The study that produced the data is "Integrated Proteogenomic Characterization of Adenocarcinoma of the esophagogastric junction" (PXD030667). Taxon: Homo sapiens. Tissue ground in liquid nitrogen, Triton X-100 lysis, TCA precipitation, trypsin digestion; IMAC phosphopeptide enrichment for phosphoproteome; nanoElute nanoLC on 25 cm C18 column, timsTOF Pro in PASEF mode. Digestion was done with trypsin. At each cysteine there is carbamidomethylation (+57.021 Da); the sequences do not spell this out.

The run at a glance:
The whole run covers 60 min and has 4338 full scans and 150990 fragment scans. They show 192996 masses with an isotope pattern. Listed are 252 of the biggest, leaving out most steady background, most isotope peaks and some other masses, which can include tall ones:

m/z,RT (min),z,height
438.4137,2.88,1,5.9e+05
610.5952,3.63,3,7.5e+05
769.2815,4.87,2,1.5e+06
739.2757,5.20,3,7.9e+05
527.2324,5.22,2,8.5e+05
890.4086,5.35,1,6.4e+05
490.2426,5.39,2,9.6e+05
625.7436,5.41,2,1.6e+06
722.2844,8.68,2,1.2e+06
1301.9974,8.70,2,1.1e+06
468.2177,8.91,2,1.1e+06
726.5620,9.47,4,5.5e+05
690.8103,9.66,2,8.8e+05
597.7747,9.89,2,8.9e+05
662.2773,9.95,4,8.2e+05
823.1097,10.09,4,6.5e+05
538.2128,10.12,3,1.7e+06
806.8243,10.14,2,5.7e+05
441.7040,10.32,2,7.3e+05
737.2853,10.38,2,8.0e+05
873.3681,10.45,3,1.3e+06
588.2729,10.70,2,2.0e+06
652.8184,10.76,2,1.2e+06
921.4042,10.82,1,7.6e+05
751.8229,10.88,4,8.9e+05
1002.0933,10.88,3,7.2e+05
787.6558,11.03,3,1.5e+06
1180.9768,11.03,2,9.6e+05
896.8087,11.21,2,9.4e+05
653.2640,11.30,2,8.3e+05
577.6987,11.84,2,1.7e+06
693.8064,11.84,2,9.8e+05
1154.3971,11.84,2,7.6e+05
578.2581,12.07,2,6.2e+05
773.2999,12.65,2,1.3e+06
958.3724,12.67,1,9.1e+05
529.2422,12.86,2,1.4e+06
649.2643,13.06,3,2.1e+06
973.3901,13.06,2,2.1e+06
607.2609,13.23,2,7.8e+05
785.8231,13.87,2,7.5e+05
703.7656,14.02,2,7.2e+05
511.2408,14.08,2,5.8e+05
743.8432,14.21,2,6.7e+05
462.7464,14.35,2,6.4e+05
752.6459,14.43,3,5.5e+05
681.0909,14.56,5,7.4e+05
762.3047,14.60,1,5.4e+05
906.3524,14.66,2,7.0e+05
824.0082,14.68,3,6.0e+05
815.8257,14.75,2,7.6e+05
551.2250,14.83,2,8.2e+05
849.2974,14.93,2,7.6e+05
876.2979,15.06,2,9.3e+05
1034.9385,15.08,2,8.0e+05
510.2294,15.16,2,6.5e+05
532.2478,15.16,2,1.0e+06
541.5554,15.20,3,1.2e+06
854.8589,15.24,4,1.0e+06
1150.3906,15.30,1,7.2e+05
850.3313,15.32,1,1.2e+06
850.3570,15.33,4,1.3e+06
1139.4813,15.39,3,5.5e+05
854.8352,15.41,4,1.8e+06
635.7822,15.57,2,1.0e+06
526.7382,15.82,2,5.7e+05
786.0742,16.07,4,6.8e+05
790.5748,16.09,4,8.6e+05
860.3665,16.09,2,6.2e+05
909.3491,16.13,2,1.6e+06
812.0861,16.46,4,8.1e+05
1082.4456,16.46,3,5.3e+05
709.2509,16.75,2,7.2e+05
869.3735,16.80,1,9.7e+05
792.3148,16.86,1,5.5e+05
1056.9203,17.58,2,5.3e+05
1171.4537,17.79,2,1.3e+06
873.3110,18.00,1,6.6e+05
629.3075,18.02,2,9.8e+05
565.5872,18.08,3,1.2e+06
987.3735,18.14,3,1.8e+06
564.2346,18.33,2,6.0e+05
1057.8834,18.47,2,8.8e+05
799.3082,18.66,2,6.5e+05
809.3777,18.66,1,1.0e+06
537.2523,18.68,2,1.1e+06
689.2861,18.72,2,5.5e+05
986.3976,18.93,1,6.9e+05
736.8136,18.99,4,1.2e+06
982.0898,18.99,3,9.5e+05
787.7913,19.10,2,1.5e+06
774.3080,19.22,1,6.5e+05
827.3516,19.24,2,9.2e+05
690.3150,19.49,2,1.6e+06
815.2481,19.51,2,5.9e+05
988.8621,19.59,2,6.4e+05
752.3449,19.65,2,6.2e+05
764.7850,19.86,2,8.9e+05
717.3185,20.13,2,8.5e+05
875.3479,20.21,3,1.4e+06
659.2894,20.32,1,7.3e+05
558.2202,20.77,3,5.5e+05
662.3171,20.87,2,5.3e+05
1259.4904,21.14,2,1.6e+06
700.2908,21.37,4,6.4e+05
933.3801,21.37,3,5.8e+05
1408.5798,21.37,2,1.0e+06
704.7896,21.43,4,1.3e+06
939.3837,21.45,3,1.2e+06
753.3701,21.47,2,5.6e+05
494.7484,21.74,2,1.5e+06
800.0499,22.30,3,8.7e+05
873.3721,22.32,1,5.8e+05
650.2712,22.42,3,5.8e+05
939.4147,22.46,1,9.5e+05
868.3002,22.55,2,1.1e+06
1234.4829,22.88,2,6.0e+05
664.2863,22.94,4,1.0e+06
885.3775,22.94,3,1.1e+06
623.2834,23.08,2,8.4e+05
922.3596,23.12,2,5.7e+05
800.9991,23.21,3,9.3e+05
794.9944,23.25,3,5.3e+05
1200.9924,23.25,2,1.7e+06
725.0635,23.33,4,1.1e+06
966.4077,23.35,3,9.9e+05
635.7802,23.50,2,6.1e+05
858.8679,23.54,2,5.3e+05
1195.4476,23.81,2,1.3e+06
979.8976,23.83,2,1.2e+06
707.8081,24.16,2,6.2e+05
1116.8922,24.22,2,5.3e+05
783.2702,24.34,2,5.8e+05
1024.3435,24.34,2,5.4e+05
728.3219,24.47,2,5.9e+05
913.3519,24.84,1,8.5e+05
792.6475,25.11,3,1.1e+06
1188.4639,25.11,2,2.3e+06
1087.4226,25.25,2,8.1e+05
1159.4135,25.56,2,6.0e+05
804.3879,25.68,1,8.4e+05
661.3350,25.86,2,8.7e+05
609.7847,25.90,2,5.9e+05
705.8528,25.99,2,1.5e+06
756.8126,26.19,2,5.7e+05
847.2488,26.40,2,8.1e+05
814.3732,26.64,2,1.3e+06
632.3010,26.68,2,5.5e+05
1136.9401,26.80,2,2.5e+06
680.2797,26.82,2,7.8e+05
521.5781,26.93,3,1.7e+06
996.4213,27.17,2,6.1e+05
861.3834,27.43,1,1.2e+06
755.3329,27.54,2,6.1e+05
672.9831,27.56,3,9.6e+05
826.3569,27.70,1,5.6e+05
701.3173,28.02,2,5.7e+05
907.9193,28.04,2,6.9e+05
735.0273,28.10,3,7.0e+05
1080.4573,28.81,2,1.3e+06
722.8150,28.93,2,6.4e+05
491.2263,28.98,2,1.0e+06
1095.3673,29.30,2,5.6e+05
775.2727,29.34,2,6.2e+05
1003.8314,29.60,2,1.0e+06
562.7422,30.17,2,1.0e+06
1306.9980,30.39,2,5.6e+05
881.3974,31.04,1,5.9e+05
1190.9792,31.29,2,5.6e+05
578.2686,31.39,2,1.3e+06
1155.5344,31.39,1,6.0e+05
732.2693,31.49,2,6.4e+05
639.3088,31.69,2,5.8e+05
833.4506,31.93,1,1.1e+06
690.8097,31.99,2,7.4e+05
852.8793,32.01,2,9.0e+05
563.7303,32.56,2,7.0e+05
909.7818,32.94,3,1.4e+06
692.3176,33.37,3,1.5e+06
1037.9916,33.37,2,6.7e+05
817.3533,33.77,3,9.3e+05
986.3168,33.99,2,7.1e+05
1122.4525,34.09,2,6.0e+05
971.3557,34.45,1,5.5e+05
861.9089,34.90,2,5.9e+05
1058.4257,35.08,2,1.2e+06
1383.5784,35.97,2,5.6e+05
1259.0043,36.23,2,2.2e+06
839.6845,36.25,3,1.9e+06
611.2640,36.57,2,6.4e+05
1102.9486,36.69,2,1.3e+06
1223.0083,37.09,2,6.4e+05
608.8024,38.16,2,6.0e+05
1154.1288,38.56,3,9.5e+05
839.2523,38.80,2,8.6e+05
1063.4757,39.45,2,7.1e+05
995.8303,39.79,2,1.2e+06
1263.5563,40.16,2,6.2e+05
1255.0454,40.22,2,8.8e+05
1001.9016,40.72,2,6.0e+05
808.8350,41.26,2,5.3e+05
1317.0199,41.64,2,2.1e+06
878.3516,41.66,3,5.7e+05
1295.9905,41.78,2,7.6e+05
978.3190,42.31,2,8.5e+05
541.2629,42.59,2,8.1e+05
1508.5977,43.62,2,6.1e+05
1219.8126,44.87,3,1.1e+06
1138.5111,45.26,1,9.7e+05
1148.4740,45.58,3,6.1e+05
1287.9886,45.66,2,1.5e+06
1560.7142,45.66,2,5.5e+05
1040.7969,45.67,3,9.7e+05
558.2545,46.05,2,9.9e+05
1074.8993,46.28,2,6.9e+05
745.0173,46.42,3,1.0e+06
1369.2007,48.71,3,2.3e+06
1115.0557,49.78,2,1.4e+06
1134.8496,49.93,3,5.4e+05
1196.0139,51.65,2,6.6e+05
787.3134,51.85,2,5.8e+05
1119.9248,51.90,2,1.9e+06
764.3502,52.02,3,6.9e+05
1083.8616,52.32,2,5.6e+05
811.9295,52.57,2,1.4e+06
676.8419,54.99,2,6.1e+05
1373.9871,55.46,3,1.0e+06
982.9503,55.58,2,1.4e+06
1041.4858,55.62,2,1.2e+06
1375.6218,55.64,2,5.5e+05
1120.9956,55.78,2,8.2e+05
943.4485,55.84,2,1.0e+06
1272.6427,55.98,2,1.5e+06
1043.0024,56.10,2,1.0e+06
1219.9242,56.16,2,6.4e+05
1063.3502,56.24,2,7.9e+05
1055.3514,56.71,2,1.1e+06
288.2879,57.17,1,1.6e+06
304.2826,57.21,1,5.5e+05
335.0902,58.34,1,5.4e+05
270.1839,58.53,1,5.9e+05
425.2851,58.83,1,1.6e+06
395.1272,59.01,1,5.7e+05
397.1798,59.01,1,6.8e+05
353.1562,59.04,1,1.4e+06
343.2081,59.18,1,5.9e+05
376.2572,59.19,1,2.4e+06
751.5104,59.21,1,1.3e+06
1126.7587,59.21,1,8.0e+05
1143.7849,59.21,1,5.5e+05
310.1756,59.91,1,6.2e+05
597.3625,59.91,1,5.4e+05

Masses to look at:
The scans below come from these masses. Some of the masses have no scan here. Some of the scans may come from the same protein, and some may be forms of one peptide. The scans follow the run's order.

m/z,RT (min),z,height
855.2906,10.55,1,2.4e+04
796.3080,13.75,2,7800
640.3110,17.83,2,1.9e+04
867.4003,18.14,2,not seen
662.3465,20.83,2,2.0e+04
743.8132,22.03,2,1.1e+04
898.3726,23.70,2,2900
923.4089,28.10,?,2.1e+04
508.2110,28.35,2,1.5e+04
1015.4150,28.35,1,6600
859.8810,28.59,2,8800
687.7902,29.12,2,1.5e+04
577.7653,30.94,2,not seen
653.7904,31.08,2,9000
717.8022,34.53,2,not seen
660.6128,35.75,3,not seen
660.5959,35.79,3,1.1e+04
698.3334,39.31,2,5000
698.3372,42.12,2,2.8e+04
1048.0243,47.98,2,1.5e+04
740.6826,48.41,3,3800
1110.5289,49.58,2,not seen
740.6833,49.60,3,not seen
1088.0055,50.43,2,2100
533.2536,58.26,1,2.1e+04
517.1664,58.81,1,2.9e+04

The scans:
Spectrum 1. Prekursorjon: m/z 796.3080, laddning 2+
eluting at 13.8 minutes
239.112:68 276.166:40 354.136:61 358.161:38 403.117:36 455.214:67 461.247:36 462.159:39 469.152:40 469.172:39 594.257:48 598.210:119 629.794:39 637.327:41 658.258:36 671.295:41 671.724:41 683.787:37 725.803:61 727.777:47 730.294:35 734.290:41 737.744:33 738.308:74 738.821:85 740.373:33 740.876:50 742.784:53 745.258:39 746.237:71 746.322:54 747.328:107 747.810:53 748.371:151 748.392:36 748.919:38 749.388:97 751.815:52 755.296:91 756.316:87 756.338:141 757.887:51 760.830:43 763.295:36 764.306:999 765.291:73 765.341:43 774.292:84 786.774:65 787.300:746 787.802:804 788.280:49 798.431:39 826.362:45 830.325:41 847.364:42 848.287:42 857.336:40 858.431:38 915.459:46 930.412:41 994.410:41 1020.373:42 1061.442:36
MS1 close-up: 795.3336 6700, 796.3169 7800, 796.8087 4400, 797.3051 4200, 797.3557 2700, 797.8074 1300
Peaks accounted for:
276.17 → y2 +TR
746.32 → y6
847.36 → y7 +T
994.41 → y8 +M[Oxidation]
727.78 → y12++
239.11 → b2 +HT
354.14 → b3 +D
469.17 → b4 +D
598.21 → b5 +E
745.26 → b6 +M[Oxidation]
671.30 → y5-H2O
930.41 → y8-CH4SO
747.33 → p-H3PO4++
764.31 → p-CH4SO++
787.30 → p-H2O++
787.80 → p-NH3++
First choice: HTDDEM[Oxidation]TGY[Phospho]VATR [high]; HTDDEM[Oxidation]T[Phospho]GYVATR [very low]; HTDDEM[Oxidation]TGYVAT[Phospho]R [very low]
The fragments leave the site open.
Protein: Mitogen-activated protein kinase 14 (MAPK14, Q16539)

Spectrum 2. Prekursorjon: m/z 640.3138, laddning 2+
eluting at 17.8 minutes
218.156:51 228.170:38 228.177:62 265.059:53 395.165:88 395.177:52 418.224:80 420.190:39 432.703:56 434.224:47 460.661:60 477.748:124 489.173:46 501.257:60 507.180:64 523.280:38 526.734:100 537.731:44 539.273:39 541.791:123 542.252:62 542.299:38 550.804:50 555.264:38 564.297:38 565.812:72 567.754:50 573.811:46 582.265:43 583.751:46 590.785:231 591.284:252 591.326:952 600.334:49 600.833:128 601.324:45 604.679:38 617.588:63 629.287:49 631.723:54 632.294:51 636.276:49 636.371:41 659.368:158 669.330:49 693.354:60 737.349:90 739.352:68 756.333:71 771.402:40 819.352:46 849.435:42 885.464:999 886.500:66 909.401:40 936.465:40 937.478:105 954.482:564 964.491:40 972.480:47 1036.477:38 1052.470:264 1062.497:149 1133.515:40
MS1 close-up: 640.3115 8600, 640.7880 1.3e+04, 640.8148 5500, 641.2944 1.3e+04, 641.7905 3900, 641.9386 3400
Peaks accounted for:
418.22 → y4
659.37 → y6 +LQ
885.46 → y8 +PE
1052.47 → y9 +S[Phospho]
526.73 → y9++
590.79 → y10++ +K
228.17 → b2 +VK
395.17 → b3 +S[Phospho]
1062.50 → b9
1133.52 → b10 +A
771.40 → y7-NH3
434.22 → y8-H2O++
954.48 → y9-H3PO4
477.75 → y9-H3PO4++
541.79 → y10-H3PO4++
582.27 → y10-NH3++
523.28 → b5-H3PO4
636.37 → b6-H3PO4
964.49 → b9-H3PO4
591.33 → p-H3PO4++
265.06 → S[Phospho]P internal
507.18 → S[Phospho]PEL internal
591.28 → y10++ iso1
First choice: VKS[Phospho]PELQAEAK [very high]
Protein: Apolipoprotein A-II (APOA2, P02652)

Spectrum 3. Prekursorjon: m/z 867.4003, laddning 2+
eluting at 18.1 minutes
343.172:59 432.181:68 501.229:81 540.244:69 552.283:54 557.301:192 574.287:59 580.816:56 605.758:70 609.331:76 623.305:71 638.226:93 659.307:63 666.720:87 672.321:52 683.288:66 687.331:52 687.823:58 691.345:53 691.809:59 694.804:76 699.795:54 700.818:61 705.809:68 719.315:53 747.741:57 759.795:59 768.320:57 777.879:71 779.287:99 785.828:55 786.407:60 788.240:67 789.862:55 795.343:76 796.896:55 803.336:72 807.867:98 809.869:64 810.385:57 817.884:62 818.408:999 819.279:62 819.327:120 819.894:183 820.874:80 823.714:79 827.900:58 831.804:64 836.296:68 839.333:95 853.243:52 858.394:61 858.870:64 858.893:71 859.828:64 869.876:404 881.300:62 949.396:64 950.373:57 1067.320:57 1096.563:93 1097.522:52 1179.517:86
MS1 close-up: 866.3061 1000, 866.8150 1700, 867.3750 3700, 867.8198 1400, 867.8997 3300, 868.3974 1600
Peaks accounted for:
557.30 → y5
672.32 → y6 +D
1096.56 → y10
343.17 → b3 +GER
638.23 → b5 +QS[Phospho]
540.24 → b5-H3PO4
659.31 → b12-H3PO4++
699.80 → b12-NH3++
785.83 → b14-NH3++
818.41 → p-H3PO4++
858.39 → p-H2O++
858.89 → p-NH3++
First choice: GERQS[Phospho]PVDIDTHTAK [high]
Protein: Carbonic anhydrase 2 (CA2, P00918)

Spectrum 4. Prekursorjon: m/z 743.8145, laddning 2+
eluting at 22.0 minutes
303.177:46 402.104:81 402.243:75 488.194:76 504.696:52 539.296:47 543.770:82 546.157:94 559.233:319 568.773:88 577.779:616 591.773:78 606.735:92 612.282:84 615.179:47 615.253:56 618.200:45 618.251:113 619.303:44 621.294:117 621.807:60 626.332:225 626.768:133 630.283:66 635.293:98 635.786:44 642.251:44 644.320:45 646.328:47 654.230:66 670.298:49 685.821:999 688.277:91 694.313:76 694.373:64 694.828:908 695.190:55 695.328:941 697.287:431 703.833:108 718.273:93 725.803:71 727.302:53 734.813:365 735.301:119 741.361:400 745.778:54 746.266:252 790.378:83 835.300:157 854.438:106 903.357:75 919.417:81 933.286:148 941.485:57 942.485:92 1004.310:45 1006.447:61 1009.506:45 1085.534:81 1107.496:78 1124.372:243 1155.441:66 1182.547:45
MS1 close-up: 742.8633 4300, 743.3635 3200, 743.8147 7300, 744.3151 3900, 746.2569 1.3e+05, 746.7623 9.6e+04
Peaks accounted for:
303.18 → y2 +QR
402.24 → y3 +V
539.30 → y4 +H
626.33 → y5 +S
741.36 → y6 +D
854.44 → y7 +I
941.49 → y8 +S
1085.53 → y10 +GS
626.77 → y11++ +S[Phospho]
402.10 → b3 +FSS[Phospho]
546.16 → b5 +GS
746.27 → b7 +SI
577.78 → y11-H3PO4++
618.25 → y11-NH3++
621.29 → y12-H3PO4++
615.18 → b6-H2O
718.27 → a7
694.83 → p-H3PO4++
734.81 → p-H2O++
735.30 → p-NH3++
695.33 → p-H3PO4++ iso1
First choice: FSS[Phospho]GSSIDSHVQR [high]
Protein: Small G protein signaling modulator 2 (SGSM2, O43147)

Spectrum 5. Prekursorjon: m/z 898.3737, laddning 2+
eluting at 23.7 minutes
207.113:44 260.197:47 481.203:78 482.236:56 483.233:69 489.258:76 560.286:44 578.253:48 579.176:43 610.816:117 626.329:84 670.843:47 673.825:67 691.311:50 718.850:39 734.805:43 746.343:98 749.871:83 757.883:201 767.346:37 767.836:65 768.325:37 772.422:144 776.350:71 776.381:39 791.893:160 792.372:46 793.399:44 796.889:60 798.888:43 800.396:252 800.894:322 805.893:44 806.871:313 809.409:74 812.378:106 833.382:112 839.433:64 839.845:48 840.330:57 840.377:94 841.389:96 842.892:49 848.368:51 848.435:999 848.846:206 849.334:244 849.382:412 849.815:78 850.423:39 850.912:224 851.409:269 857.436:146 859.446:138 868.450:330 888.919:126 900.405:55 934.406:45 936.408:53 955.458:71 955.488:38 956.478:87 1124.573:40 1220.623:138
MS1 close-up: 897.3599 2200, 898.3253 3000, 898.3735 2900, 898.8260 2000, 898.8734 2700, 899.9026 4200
Peaks accounted for: none made
First choice: none found

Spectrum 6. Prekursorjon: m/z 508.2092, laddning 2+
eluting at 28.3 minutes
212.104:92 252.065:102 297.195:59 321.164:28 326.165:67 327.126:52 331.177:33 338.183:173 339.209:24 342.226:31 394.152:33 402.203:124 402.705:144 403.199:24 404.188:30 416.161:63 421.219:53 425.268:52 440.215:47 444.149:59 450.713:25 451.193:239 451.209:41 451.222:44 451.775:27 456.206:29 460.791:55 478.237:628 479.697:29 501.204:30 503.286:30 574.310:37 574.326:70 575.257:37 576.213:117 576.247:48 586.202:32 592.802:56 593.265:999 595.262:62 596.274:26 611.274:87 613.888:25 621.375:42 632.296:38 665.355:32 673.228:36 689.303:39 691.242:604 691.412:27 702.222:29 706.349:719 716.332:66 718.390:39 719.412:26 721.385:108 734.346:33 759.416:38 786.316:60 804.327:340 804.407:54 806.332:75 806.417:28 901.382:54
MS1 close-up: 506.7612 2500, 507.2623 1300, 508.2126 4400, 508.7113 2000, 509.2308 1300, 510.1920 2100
Peaks accounted for:
338.18 → y2 +YR
576.21 → y4 +GT[Phospho]
691.24 → y5 +D
804.33 → y6 +L
901.38 → y7 +P
451.19 → y7++
479.70 → y8++ +G
212.10 → b3 +GGP
440.22 → b5 +LD
421.22 → y3-H3PO4
478.24 → y4-H3PO4
593.27 → y5-H3PO4
673.23 → y5-H2O
706.35 → y6-H3PO4
786.32 → y6-H2O
394.15 → y6-NH3++
402.20 → y7-H3PO4++
First choice: GGPLDGT[Phospho]YR [very high]
Protein: Carbonic anhydrase 2 (CA2, P00918)

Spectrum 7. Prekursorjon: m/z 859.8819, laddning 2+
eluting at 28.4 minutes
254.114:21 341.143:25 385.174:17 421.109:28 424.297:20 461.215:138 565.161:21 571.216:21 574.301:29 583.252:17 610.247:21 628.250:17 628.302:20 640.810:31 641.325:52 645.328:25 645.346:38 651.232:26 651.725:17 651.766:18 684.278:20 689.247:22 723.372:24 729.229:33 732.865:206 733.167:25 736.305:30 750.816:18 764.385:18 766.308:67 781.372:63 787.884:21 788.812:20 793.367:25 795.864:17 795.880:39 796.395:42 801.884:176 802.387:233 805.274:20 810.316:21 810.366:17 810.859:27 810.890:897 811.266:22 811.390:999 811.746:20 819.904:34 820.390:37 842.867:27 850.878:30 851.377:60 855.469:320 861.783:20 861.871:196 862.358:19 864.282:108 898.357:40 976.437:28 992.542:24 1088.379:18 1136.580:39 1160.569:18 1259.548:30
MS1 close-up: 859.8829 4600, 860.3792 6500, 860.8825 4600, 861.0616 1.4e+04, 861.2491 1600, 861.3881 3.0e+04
Peaks accounted for:
461.22 → y4
574.30 → y5 +L
645.35 → y6 +A
855.47 → y8 +PL
992.54 → y9 +H
1136.58 → y11 +SG
732.87 → y15++
864.28 → b9
628.30 → y6-NH3
254.11 → b3-H3PO4
341.14 → b4-H3PO4
421.11 → b4-H2O
565.16 → b6-H2O
766.31 → b9-H3PO4
976.44 → b11-H3PO4
1160.57 → b13-H3PO4
810.89 → p-H3PO4++
850.88 → p-H2O++
851.38 → p-NH3++
811.39 → p-H3PO4++ iso1
First choice: SS[Phospho]PSGSSGHPLALGPCK [moderate]; S[Phospho]SPSGSSGHPLALGPCK [very low]
The fragments leave the site open.
Protein: Adhesion G protein-coupled receptor A2 (ADGRA2, Q96PE1)

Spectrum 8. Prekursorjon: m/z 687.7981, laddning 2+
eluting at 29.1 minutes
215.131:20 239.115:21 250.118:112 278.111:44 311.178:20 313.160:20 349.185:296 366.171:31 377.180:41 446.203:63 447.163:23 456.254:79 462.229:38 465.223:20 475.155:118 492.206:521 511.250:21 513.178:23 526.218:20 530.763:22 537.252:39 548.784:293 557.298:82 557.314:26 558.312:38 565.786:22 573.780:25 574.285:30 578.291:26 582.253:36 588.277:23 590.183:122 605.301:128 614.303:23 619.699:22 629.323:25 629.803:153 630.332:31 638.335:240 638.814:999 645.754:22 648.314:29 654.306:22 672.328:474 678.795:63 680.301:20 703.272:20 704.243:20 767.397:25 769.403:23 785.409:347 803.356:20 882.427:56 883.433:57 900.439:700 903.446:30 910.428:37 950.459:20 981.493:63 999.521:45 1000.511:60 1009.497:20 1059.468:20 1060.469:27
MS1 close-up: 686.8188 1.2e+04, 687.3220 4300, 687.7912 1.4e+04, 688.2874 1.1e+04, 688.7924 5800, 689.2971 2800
Peaks accounted for:
456.25 → y4
557.30 → y5 +T
672.33 → y6 +D
785.41 → y7 +I
900.44 → y8 +D
999.52 → y9 +V
548.78 → y10++ +P
475.16 → b4
590.18 → b5 +D
703.27 → b6 +I
767.40 → y7-H2O
882.43 → y8-H2O
981.49 → y9-H2O
278.11 → b3-H3PO4
377.18 → b4-H3PO4
492.21 → b5-H3PO4
605.30 → b6-H3PO4
1059.47 → b10-H3PO4
447.16 → a4
638.81 → p-H3PO4++
678.80 → p-H2O++
239.12 → TH internal
883.43 → y8-H2O iso1
First choice: [Gln->pyro-Glu]-QS[Phospho]PVDIDTHTAK [very high]
Protein: Carbonic anhydrase 2 (CA2, P00918)

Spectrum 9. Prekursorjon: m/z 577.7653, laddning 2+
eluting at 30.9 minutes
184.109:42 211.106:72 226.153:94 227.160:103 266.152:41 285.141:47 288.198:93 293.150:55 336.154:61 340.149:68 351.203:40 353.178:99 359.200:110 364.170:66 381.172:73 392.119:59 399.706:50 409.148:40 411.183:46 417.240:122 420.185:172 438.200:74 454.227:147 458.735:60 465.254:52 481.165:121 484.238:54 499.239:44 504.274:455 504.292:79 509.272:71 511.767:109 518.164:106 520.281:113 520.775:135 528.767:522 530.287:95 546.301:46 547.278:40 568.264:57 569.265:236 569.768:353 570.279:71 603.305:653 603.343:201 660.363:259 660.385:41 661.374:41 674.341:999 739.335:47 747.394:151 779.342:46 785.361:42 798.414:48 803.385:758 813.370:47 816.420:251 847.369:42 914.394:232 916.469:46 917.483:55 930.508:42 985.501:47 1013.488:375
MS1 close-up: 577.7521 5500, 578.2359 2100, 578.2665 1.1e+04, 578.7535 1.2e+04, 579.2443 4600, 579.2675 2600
Peaks accounted for:
288.20 → y2 +LR
417.24 → y3 +E
603.31 → y5 +GE
674.34 → y6 +A
803.39 → y7 +E
916.47 → y8 +L
458.74 → y8++
481.17 → b4
293.15 → y5-H2O++
785.36 → y7-H2O
985.50 → y9-H3PO4
454.23 → b5-H3PO4
528.77 → p-H3PO4++
First choice: AS[Phospho]LEAGEELR [high]
Protein: Adhesion G protein-coupled receptor A2 (ADGRA2, Q96PE1)

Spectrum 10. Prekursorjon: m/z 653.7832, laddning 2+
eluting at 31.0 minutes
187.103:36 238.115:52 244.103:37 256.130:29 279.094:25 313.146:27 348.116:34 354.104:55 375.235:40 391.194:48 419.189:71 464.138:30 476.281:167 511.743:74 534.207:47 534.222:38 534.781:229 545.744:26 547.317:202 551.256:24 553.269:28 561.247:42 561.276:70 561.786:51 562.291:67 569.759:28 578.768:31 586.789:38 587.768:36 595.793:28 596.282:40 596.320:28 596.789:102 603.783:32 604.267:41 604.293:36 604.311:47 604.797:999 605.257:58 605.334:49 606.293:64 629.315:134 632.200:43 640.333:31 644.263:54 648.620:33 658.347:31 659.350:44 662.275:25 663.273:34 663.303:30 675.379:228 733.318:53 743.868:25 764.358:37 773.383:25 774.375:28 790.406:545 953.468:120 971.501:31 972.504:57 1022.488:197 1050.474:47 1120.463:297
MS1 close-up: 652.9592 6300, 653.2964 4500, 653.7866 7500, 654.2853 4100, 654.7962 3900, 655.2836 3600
Peaks accounted for:
375.24 → y3 +SLR
476.28 → y4 +T
547.32 → y5 +A
675.38 → y6 +Q
790.41 → y7 +D
953.47 → y8 +Y
1120.46 → y9 +S[Phospho]
354.10 → b3 +SVS[Phospho]
632.20 → b5 +YD
658.35 → y6-NH3
773.38 → y7-NH3
1022.49 → y9-H3PO4
511.74 → y9-H3PO4++
561.28 → y10-H3PO4++
256.13 → b3-H3PO4
419.19 → b4-H3PO4
534.22 → b5-H3PO4
662.28 → b6-H3PO4
733.32 → b7-H3PO4
604.80 → p-H3PO4++
First choice: SVS[Phospho]YDQATSLR [very high]
Protein: Carbonic anhydrase 2 (CA2, P00918)

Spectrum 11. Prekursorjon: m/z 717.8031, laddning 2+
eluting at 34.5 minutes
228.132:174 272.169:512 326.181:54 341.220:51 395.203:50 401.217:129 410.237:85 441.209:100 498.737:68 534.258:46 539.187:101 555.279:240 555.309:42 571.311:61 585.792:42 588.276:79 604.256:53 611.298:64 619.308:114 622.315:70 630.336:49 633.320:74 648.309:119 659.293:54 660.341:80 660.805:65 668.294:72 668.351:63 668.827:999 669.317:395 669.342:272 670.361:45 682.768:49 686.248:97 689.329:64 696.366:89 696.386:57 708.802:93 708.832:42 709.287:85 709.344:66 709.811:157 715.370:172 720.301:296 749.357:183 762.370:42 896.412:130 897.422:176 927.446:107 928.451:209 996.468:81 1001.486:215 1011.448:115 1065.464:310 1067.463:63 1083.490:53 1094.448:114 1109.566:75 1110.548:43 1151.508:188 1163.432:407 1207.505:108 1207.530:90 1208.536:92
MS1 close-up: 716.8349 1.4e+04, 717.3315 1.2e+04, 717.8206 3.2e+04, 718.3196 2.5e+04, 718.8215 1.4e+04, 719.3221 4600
Peaks accounted for:
272.17 → y2 +PR
534.26 → y4 +FD
648.31 → y5 +N
749.36 → y6 +T
896.41 → y7 +F
1011.45 → y8 +D
539.19 → b5
686.25 → b6 +F
1163.43 → b10
1151.51 → y10-H3PO4
326.18 → b4-H3PO4
441.21 → b5-H3PO4
588.28 → b6-H3PO4
689.33 → b7-H3PO4
1065.46 → b10-H3PO4
668.83 → p-H3PO4++
708.80 → p-H2O++
709.29 → p-NH3++
First choice: GKS[Phospho]ADFTNFDPR [very high]
Protein: Carbonic anhydrase 2 (CA2, P00918)

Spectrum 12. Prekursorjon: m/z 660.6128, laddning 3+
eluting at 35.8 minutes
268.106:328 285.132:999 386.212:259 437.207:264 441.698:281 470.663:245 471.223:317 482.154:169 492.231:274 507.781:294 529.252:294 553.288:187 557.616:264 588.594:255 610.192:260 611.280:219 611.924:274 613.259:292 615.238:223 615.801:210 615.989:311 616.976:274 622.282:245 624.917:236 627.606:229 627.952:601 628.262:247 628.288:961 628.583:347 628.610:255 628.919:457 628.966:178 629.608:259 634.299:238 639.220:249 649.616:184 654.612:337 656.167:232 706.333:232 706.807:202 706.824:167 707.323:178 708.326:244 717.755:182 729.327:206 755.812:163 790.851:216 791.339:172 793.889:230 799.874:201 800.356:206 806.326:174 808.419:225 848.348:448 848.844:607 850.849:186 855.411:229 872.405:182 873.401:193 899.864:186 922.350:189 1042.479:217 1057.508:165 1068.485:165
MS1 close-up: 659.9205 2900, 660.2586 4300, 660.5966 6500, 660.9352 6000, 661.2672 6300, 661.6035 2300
Peaks accounted for:
872.41 → y8
1057.51 → y10 +GQ
529.25 → y10++
848.35 → y15++
285.13 → b2 +FH
471.22 → b3 +W
492.23 → y9-NH3++
634.30 → y12-H2O++
706.33 → y14-H3PO4++
441.70 → b8-H3PO4++
850.85 → b15-H2O++
627.95 → p-H3PO4+++
654.61 → p-H2O+++
628.29 → p-H3PO4+++ iso1
848.84 → y15++ iso1
873.40 → y8 iso1
First choice: FHWGS[Phospho]LDGQGSEHTVDK [very low]
Protein: Carbonic anhydrase 2 (CA2, P00918), if the peptide is right

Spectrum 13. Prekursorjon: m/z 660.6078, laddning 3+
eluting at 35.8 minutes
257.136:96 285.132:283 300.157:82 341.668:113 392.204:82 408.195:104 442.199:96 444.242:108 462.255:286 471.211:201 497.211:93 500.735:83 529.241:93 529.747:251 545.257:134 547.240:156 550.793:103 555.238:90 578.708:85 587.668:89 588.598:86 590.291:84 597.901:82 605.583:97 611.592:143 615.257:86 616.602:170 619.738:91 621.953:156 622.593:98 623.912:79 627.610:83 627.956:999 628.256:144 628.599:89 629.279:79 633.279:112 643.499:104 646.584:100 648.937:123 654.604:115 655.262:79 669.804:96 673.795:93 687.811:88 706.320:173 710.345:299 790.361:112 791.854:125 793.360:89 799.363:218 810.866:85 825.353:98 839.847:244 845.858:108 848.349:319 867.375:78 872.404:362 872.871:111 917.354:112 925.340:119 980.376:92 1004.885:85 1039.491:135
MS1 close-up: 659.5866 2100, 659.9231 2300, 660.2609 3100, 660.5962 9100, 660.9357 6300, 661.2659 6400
Peaks accounted for:
462.26 → y4
300.16 → y5++ +H
408.20 → y7++ +SE
872.40 → y8 +G
500.74 → y9++ +Q
529.24 → y10++ +G
848.35 → y15++
285.13 → b2 +FH
471.21 → b3 +W
917.35 → b16++
444.24 → y4-H2O
706.32 → y14-H3PO4++
799.36 → y15-H3PO4++
710.35 → b6-H3PO4
825.35 → b7-H3PO4
810.87 → b15-H3PO4++
257.14 → a2
627.96 → p-H3PO4+++
654.60 → p-H2O+++
First choice: FHWGS[Phospho]LDGQGSEHTVDK [very high]
Protein: Carbonic anhydrase 2 (CA2, P00918)

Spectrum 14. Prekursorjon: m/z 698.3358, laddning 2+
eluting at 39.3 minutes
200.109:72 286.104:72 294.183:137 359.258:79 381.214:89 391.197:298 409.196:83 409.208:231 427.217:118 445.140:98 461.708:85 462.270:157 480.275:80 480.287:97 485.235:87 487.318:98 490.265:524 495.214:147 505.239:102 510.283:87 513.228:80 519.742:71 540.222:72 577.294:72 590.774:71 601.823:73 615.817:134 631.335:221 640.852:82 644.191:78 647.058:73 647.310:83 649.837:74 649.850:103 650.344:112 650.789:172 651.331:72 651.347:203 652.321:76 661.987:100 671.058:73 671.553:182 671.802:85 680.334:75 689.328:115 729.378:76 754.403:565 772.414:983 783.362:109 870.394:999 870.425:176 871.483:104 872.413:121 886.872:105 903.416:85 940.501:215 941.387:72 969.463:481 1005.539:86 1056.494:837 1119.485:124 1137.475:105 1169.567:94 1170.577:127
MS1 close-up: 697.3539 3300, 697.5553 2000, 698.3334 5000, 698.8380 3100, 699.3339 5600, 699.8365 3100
Peaks accounted for:
487.32 → y4
783.36 → y6 +S[Phospho]E
870.39 → y7 +S
969.46 → y8 +V
485.24 → y8++
1056.49 → y9 +S
1169.57 → y10 +I
427.22 → b4
772.41 → y7-H3PO4
871.48 → y8-H3PO4
519.74 → y9-H2O++
409.21 → b4-H2O
689.33 → p-H2O++
1170.58 → y10 iso1
First choice: EPISVSS[Phospho]EQVLK [high]
Protein: Carbonic anhydrase 2 (CA2, P00918)

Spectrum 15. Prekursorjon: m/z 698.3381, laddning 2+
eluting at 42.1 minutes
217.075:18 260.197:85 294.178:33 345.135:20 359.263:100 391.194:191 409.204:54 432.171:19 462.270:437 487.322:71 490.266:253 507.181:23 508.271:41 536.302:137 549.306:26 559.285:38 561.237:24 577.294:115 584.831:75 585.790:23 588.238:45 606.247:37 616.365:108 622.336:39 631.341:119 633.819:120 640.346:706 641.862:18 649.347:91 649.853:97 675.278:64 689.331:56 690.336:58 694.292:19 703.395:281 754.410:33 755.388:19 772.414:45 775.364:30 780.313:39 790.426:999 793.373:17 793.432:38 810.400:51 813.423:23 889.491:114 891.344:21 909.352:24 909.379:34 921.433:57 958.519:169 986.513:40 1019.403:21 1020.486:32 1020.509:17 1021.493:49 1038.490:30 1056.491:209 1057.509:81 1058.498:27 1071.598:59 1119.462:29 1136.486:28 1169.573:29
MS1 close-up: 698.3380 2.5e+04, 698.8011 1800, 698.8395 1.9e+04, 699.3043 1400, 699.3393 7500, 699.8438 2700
The same precursor as scan 14, but 3 min later. A modification may sit on another residue here, which would move the fragments between the two sites. Recurring here: that scan's y4, y9 and y10.
Peaks accounted for:
260.20 → y2 +LK
359.26 → y3 +V
487.32 → y4 +Q
616.37 → y5 +E
703.40 → y6 +S
790.43 → y7 +S
889.49 → y8 +V
1056.49 → y9 +S[Phospho]
1169.57 → y10 +I
633.82 → y11++ +P
507.18 → b4
606.25 → b5 +V
780.31 → b7 +SS
909.35 → b8 +E
1136.49 → b10 +QV
772.41 → y7-H2O
958.52 → y9-H3PO4
1071.60 → y10-H3PO4
536.30 → y10-H3PO4++
584.83 → y11-H3PO4++
409.20 → b4-H3PO4
508.27 → b5-H3PO4
588.24 → b5-H2O
675.28 → b6-H2O
891.34 → b8-H2O
1019.40 → b9-H2O
1119.46 → b10-NH3
649.35 → p-H3PO4++
689.33 → p-H2O++
432.17 → SSEQ internal
649.85 → p-H3PO4++ iso1
First choice: EPIS[Phospho]VSSEQVLK [very high]
Protein: Carbonic anhydrase 2 (CA2, P00918)

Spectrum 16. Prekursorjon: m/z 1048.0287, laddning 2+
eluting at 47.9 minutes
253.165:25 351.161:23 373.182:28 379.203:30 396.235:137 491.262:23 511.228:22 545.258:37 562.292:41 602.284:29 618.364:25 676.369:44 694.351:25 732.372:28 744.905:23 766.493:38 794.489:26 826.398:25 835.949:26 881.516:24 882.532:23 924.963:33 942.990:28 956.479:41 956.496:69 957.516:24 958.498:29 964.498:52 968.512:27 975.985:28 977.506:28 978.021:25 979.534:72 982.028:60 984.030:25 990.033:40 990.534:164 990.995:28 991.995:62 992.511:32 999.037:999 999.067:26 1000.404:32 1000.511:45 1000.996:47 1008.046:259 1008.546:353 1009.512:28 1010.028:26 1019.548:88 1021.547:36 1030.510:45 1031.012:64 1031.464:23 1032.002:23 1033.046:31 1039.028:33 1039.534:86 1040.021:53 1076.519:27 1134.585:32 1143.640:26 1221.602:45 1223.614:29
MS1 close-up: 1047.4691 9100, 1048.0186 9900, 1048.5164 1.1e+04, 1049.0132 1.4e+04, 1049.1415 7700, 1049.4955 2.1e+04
Peaks accounted for:
491.26 → y5
562.29 → y6 +A
1019.55 → y11
1134.59 → y12 +D
794.49 → b8
1076.52 → b10 +S[Phospho]D
373.18 → y4-NH3
545.26 → y6-NH3
835.95 → y18-H3PO4++
253.17 → b2-NH3
396.24 → b4-H2O
602.28 → b12-NH3++
766.49 → a8
999.04 → p-H3PO4++
1039.03 → p-H2O++
1039.53 → p-NH3++
First choice: LRGSGPLLS[Phospho]DSGSLLATGSAR [low]; LRGS[Phospho]GPLLSDSGSLLATGSAR [low]
The fragments leave the site open.
Protein: Adhesion G protein-coupled receptor A2 (ADGRA2, Q96PE1)

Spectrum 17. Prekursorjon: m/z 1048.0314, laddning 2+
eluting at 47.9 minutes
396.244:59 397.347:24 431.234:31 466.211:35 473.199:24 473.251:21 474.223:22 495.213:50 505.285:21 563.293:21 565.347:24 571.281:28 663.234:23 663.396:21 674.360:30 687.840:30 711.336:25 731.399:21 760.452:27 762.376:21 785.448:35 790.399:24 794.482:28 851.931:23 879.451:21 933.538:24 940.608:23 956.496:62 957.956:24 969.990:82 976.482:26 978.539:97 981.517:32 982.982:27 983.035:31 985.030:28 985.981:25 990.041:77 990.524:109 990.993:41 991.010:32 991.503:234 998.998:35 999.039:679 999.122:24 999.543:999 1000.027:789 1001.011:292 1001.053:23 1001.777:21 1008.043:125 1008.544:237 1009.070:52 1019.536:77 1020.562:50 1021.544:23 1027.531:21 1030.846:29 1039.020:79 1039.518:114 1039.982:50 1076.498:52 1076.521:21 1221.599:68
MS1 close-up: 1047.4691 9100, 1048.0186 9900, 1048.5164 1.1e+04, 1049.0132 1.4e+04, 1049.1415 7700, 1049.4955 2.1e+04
Peaks accounted for:
1019.54 → y11
1221.60 → y13 +SD
991.50 → y20++
1076.52 → b10
473.25 → y5-H2O
474.22 → y5-NH3
982.98 → y20-NH3++
663.40 → b7-H3PO4
978.54 → b10-H3PO4
999.04 → p-H3PO4++
1039.02 → p-H2O++
1039.52 → p-NH3++
999.54 → p-H3PO4++ iso1
First choice: LRGS[Phospho]GPLLSDSGSLLATGSAR [low]; LRGSGPLLS[Phospho]DSGSLLATGSAR [very low]
The fragments leave the site open.
Protein: Adhesion G protein-coupled receptor A2 (ADGRA2, Q96PE1), if the peptide is right

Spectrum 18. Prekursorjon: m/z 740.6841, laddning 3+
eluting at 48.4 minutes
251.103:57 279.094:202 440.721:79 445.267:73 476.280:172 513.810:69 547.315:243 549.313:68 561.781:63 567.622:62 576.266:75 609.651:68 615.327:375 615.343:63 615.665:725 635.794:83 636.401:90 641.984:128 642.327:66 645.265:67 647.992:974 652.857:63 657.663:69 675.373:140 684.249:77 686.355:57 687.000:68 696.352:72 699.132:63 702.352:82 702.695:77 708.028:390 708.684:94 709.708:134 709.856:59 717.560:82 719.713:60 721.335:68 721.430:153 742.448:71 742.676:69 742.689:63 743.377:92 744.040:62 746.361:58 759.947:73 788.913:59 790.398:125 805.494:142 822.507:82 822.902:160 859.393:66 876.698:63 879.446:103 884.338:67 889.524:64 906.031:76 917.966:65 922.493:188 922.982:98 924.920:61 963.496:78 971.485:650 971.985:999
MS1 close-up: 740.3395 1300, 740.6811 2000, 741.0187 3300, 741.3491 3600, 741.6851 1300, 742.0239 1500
Peaks accounted for:
476.28 → y4
547.32 → y5 +A
675.37 → y6 +Q
790.40 → y7 +D
822.90 → y14++
879.45 → y15++ +L
971.49 → y17++ +PS
647.99 → y17+++
279.09 → b2 +YD
576.27 → b5 +PSL
561.78 → y10-NH3++
645.27 → y11-NH3++
709.86 → y13-H3PO4++
922.49 → y17-H3PO4++
686.36 → b6-H2O
251.10 → a2
708.03 → p-H3PO4+++
636.40 → PSLKPL internal
971.99 → y17++ iso1
First choice: YDPSLKPLS[Phospho]VSYDQATSLR [low]; YDPSLKPLSVS[Phospho]YDQATSLR [low]
The fragments leave the site open.
Protein: Carbonic anhydrase 2 (CA2, P00918)

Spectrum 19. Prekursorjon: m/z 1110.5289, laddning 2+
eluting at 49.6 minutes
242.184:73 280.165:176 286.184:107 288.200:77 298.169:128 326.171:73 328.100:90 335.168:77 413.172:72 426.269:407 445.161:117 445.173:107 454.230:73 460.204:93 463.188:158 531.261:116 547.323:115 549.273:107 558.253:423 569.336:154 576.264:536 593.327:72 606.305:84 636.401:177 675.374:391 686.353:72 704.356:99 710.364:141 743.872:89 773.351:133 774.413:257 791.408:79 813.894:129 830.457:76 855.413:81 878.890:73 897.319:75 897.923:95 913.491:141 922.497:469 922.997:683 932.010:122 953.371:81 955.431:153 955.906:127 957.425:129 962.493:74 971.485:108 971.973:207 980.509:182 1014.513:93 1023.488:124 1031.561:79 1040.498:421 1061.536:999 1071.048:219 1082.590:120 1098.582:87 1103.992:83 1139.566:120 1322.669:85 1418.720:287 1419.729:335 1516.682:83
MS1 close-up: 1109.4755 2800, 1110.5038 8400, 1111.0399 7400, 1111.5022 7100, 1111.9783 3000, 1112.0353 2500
Peaks accounted for:
288.20 → y2 +LR
547.32 → y5 +ATS
675.37 → y6 +Q
1040.50 → y9 +SYD
1139.57 → y10 +V
1516.68 → y13 +PLS[Phospho]
971.49 → y17++
463.19 → b4
576.26 → b5 +L
704.36 → b6 +K
773.35 → b13++
1023.49 → b18++
1418.72 → y13-H3PO4
813.89 → y14-H2O++
830.46 → y15-H3PO4++
922.50 → y17-H3PO4++
962.49 → y17-H2O++
445.17 → b4-H2O
558.25 → b5-H2O
686.35 → b6-H2O
1082.59 → b10-H3PO4
1061.54 → p-H3PO4++
242.18 → LK internal
426.27 → PSLK internal
923.00 → y17-H3PO4++ iso1
1419.73 → y13-H3PO4 iso1
First choice: YDPSLKPLS[Phospho]VSYDQATSLR [very high]
Protein: Carbonic anhydrase 2 (CA2, P00918)

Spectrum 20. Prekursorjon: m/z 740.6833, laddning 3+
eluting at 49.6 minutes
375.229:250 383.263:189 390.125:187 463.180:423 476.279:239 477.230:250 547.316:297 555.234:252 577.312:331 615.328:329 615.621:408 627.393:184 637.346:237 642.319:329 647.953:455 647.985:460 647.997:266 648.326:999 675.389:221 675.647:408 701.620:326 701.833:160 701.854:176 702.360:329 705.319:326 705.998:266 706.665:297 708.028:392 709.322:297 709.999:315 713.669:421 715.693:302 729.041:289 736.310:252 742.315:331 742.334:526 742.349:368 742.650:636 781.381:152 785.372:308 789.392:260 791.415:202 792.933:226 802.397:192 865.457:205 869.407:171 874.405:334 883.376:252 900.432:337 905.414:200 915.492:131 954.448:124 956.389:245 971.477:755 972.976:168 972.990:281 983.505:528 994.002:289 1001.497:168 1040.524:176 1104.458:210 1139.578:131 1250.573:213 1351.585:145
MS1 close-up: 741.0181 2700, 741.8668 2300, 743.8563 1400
Peaks accounted for:
375.23 → y3 +SLR
476.28 → y4 +T
547.32 → y5 +A
675.39 → y6 +Q
477.23 → y8++ +YD
971.48 → y17++
647.99 → y17+++
463.18 → b4
983.51 → b9-H2O
1250.57 → b11-NH3
708.03 → p-H3PO4+++
First choice: YDPSLKPLSVS[Phospho]YDQATSLR [low]; YDPSLKPLS[Phospho]VSYDQATSLR [very low]; YDPSLKPLSVSY[Phospho]DQATSLR [very low]; YDPS[Phospho]LKPLSVSYDQATSLR [very low]
The fragments leave the site open.
Protein: Carbonic anhydrase 2 (CA2, P00918)

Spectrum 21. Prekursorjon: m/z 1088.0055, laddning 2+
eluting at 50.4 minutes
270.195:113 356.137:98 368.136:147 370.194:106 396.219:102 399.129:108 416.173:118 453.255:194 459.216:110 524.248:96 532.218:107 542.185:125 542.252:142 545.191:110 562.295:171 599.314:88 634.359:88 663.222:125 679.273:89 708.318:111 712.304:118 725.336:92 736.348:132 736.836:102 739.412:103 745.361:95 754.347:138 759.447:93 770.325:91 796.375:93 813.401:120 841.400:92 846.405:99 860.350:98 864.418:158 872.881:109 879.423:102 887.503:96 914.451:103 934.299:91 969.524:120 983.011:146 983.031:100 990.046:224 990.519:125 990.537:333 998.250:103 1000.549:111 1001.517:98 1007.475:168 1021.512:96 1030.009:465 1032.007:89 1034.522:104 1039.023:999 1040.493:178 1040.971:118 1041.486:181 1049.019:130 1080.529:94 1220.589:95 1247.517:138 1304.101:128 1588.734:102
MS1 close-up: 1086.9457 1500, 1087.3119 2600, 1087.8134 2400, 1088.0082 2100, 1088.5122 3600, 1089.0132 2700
Peaks accounted for:
562.30 → y6
841.40 → y17++
270.20 → b2 +LR
453.26 → b5-H3PO4
1039.02 → p-H3PO4++
First choice: LRGS[Phospho]GPLLS[Phospho]DSGSLLATGSAR [very low]; LRGS[Phospho]GPLLSDS[Phospho]GSLLATGSAR [very low]; LRGS[Phospho]GPLLSDSGS[Phospho]LLATGSAR [very low]
The fragments leave the site open.
Protein: Adhesion G protein-coupled receptor A2 (ADGRA2, Q96PE1), if the peptide is right

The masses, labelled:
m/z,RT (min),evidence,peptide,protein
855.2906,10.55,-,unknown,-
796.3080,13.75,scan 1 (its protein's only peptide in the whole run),HTDDEM[Oxidation]TGY[Phospho]VATR (site uncertain),MAPK14 (rests on one peptide)
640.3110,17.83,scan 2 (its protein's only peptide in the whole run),VKS[Phospho]PELQAEAK,APOA2 (rests on one peptide)
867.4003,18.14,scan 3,GERQS[Phospho]PVDIDTHTAK,CA2
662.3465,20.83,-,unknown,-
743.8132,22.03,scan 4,FSS[Phospho]GSSIDSHVQR,SGSM2
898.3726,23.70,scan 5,unknown,-
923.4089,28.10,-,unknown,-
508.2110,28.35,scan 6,GGPLDGT[Phospho]YR,CA2
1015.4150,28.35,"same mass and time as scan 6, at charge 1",GGPLDGT[Phospho]YR,CA2
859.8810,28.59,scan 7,SS[Phospho]PSGSSGHPLALGPCK (site uncertain),ADGRA2
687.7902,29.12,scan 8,[Gln->pyro-Glu]-QS[Phospho]PVDIDTHTAK,CA2
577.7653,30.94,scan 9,AS[Phospho]LEAGEELR,ADGRA2
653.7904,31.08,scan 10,SVS[Phospho]YDQATSLR,CA2
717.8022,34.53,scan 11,GKS[Phospho]ADFTNFDPR,CA2
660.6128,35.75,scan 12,FHWGS[Phospho]LDGQGSEHTVDK (only a guess),"CA2, if the peptide is right"
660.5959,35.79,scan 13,FHWGS[Phospho]LDGQGSEHTVDK,CA2
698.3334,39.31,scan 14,EPISVSS[Phospho]EQVLK,CA2
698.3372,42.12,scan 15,EPIS[Phospho]VSSEQVLK,CA2
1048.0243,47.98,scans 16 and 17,LRGSGPLLS[Phospho]DSGSLLATGSAR (site uncertain),ADGRA2
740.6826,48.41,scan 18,YDPSLKPLS[Phospho]VSYDQATSLR (site uncertain),CA2
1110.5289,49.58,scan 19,YDPSLKPLS[Phospho]VSYDQATSLR,CA2
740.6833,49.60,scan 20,YDPSLKPLSVS[Phospho]YDQATSLR (site uncertain),CA2
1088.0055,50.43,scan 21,LRGS[Phospho]GPLLS[Phospho]DSGSLLATGSAR (only a guess),"ADGRA2, if the peptide is right"
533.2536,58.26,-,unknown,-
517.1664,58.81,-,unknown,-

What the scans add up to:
- Scans 3, 6, 8, 10, 11, 13, 14, 15, 18, 19 and 20: 8 peptides of Carbonic anhydrase 2 (CA2, P00918). These scans cover residues 25-58, 81-89, 95-111, 170-181 and 213-224 of its 260 residues. Scan 12 may belong here too.
- Scans 7, 9 and 16: 3 peptides of Adhesion G protein-coupled receptor A2 (ADGRA2, Q96PE1). These scans cover residues 965-974, 979-999 and 1119-1135 of its 1338 residues. Scans 17 and 21 may belong here too.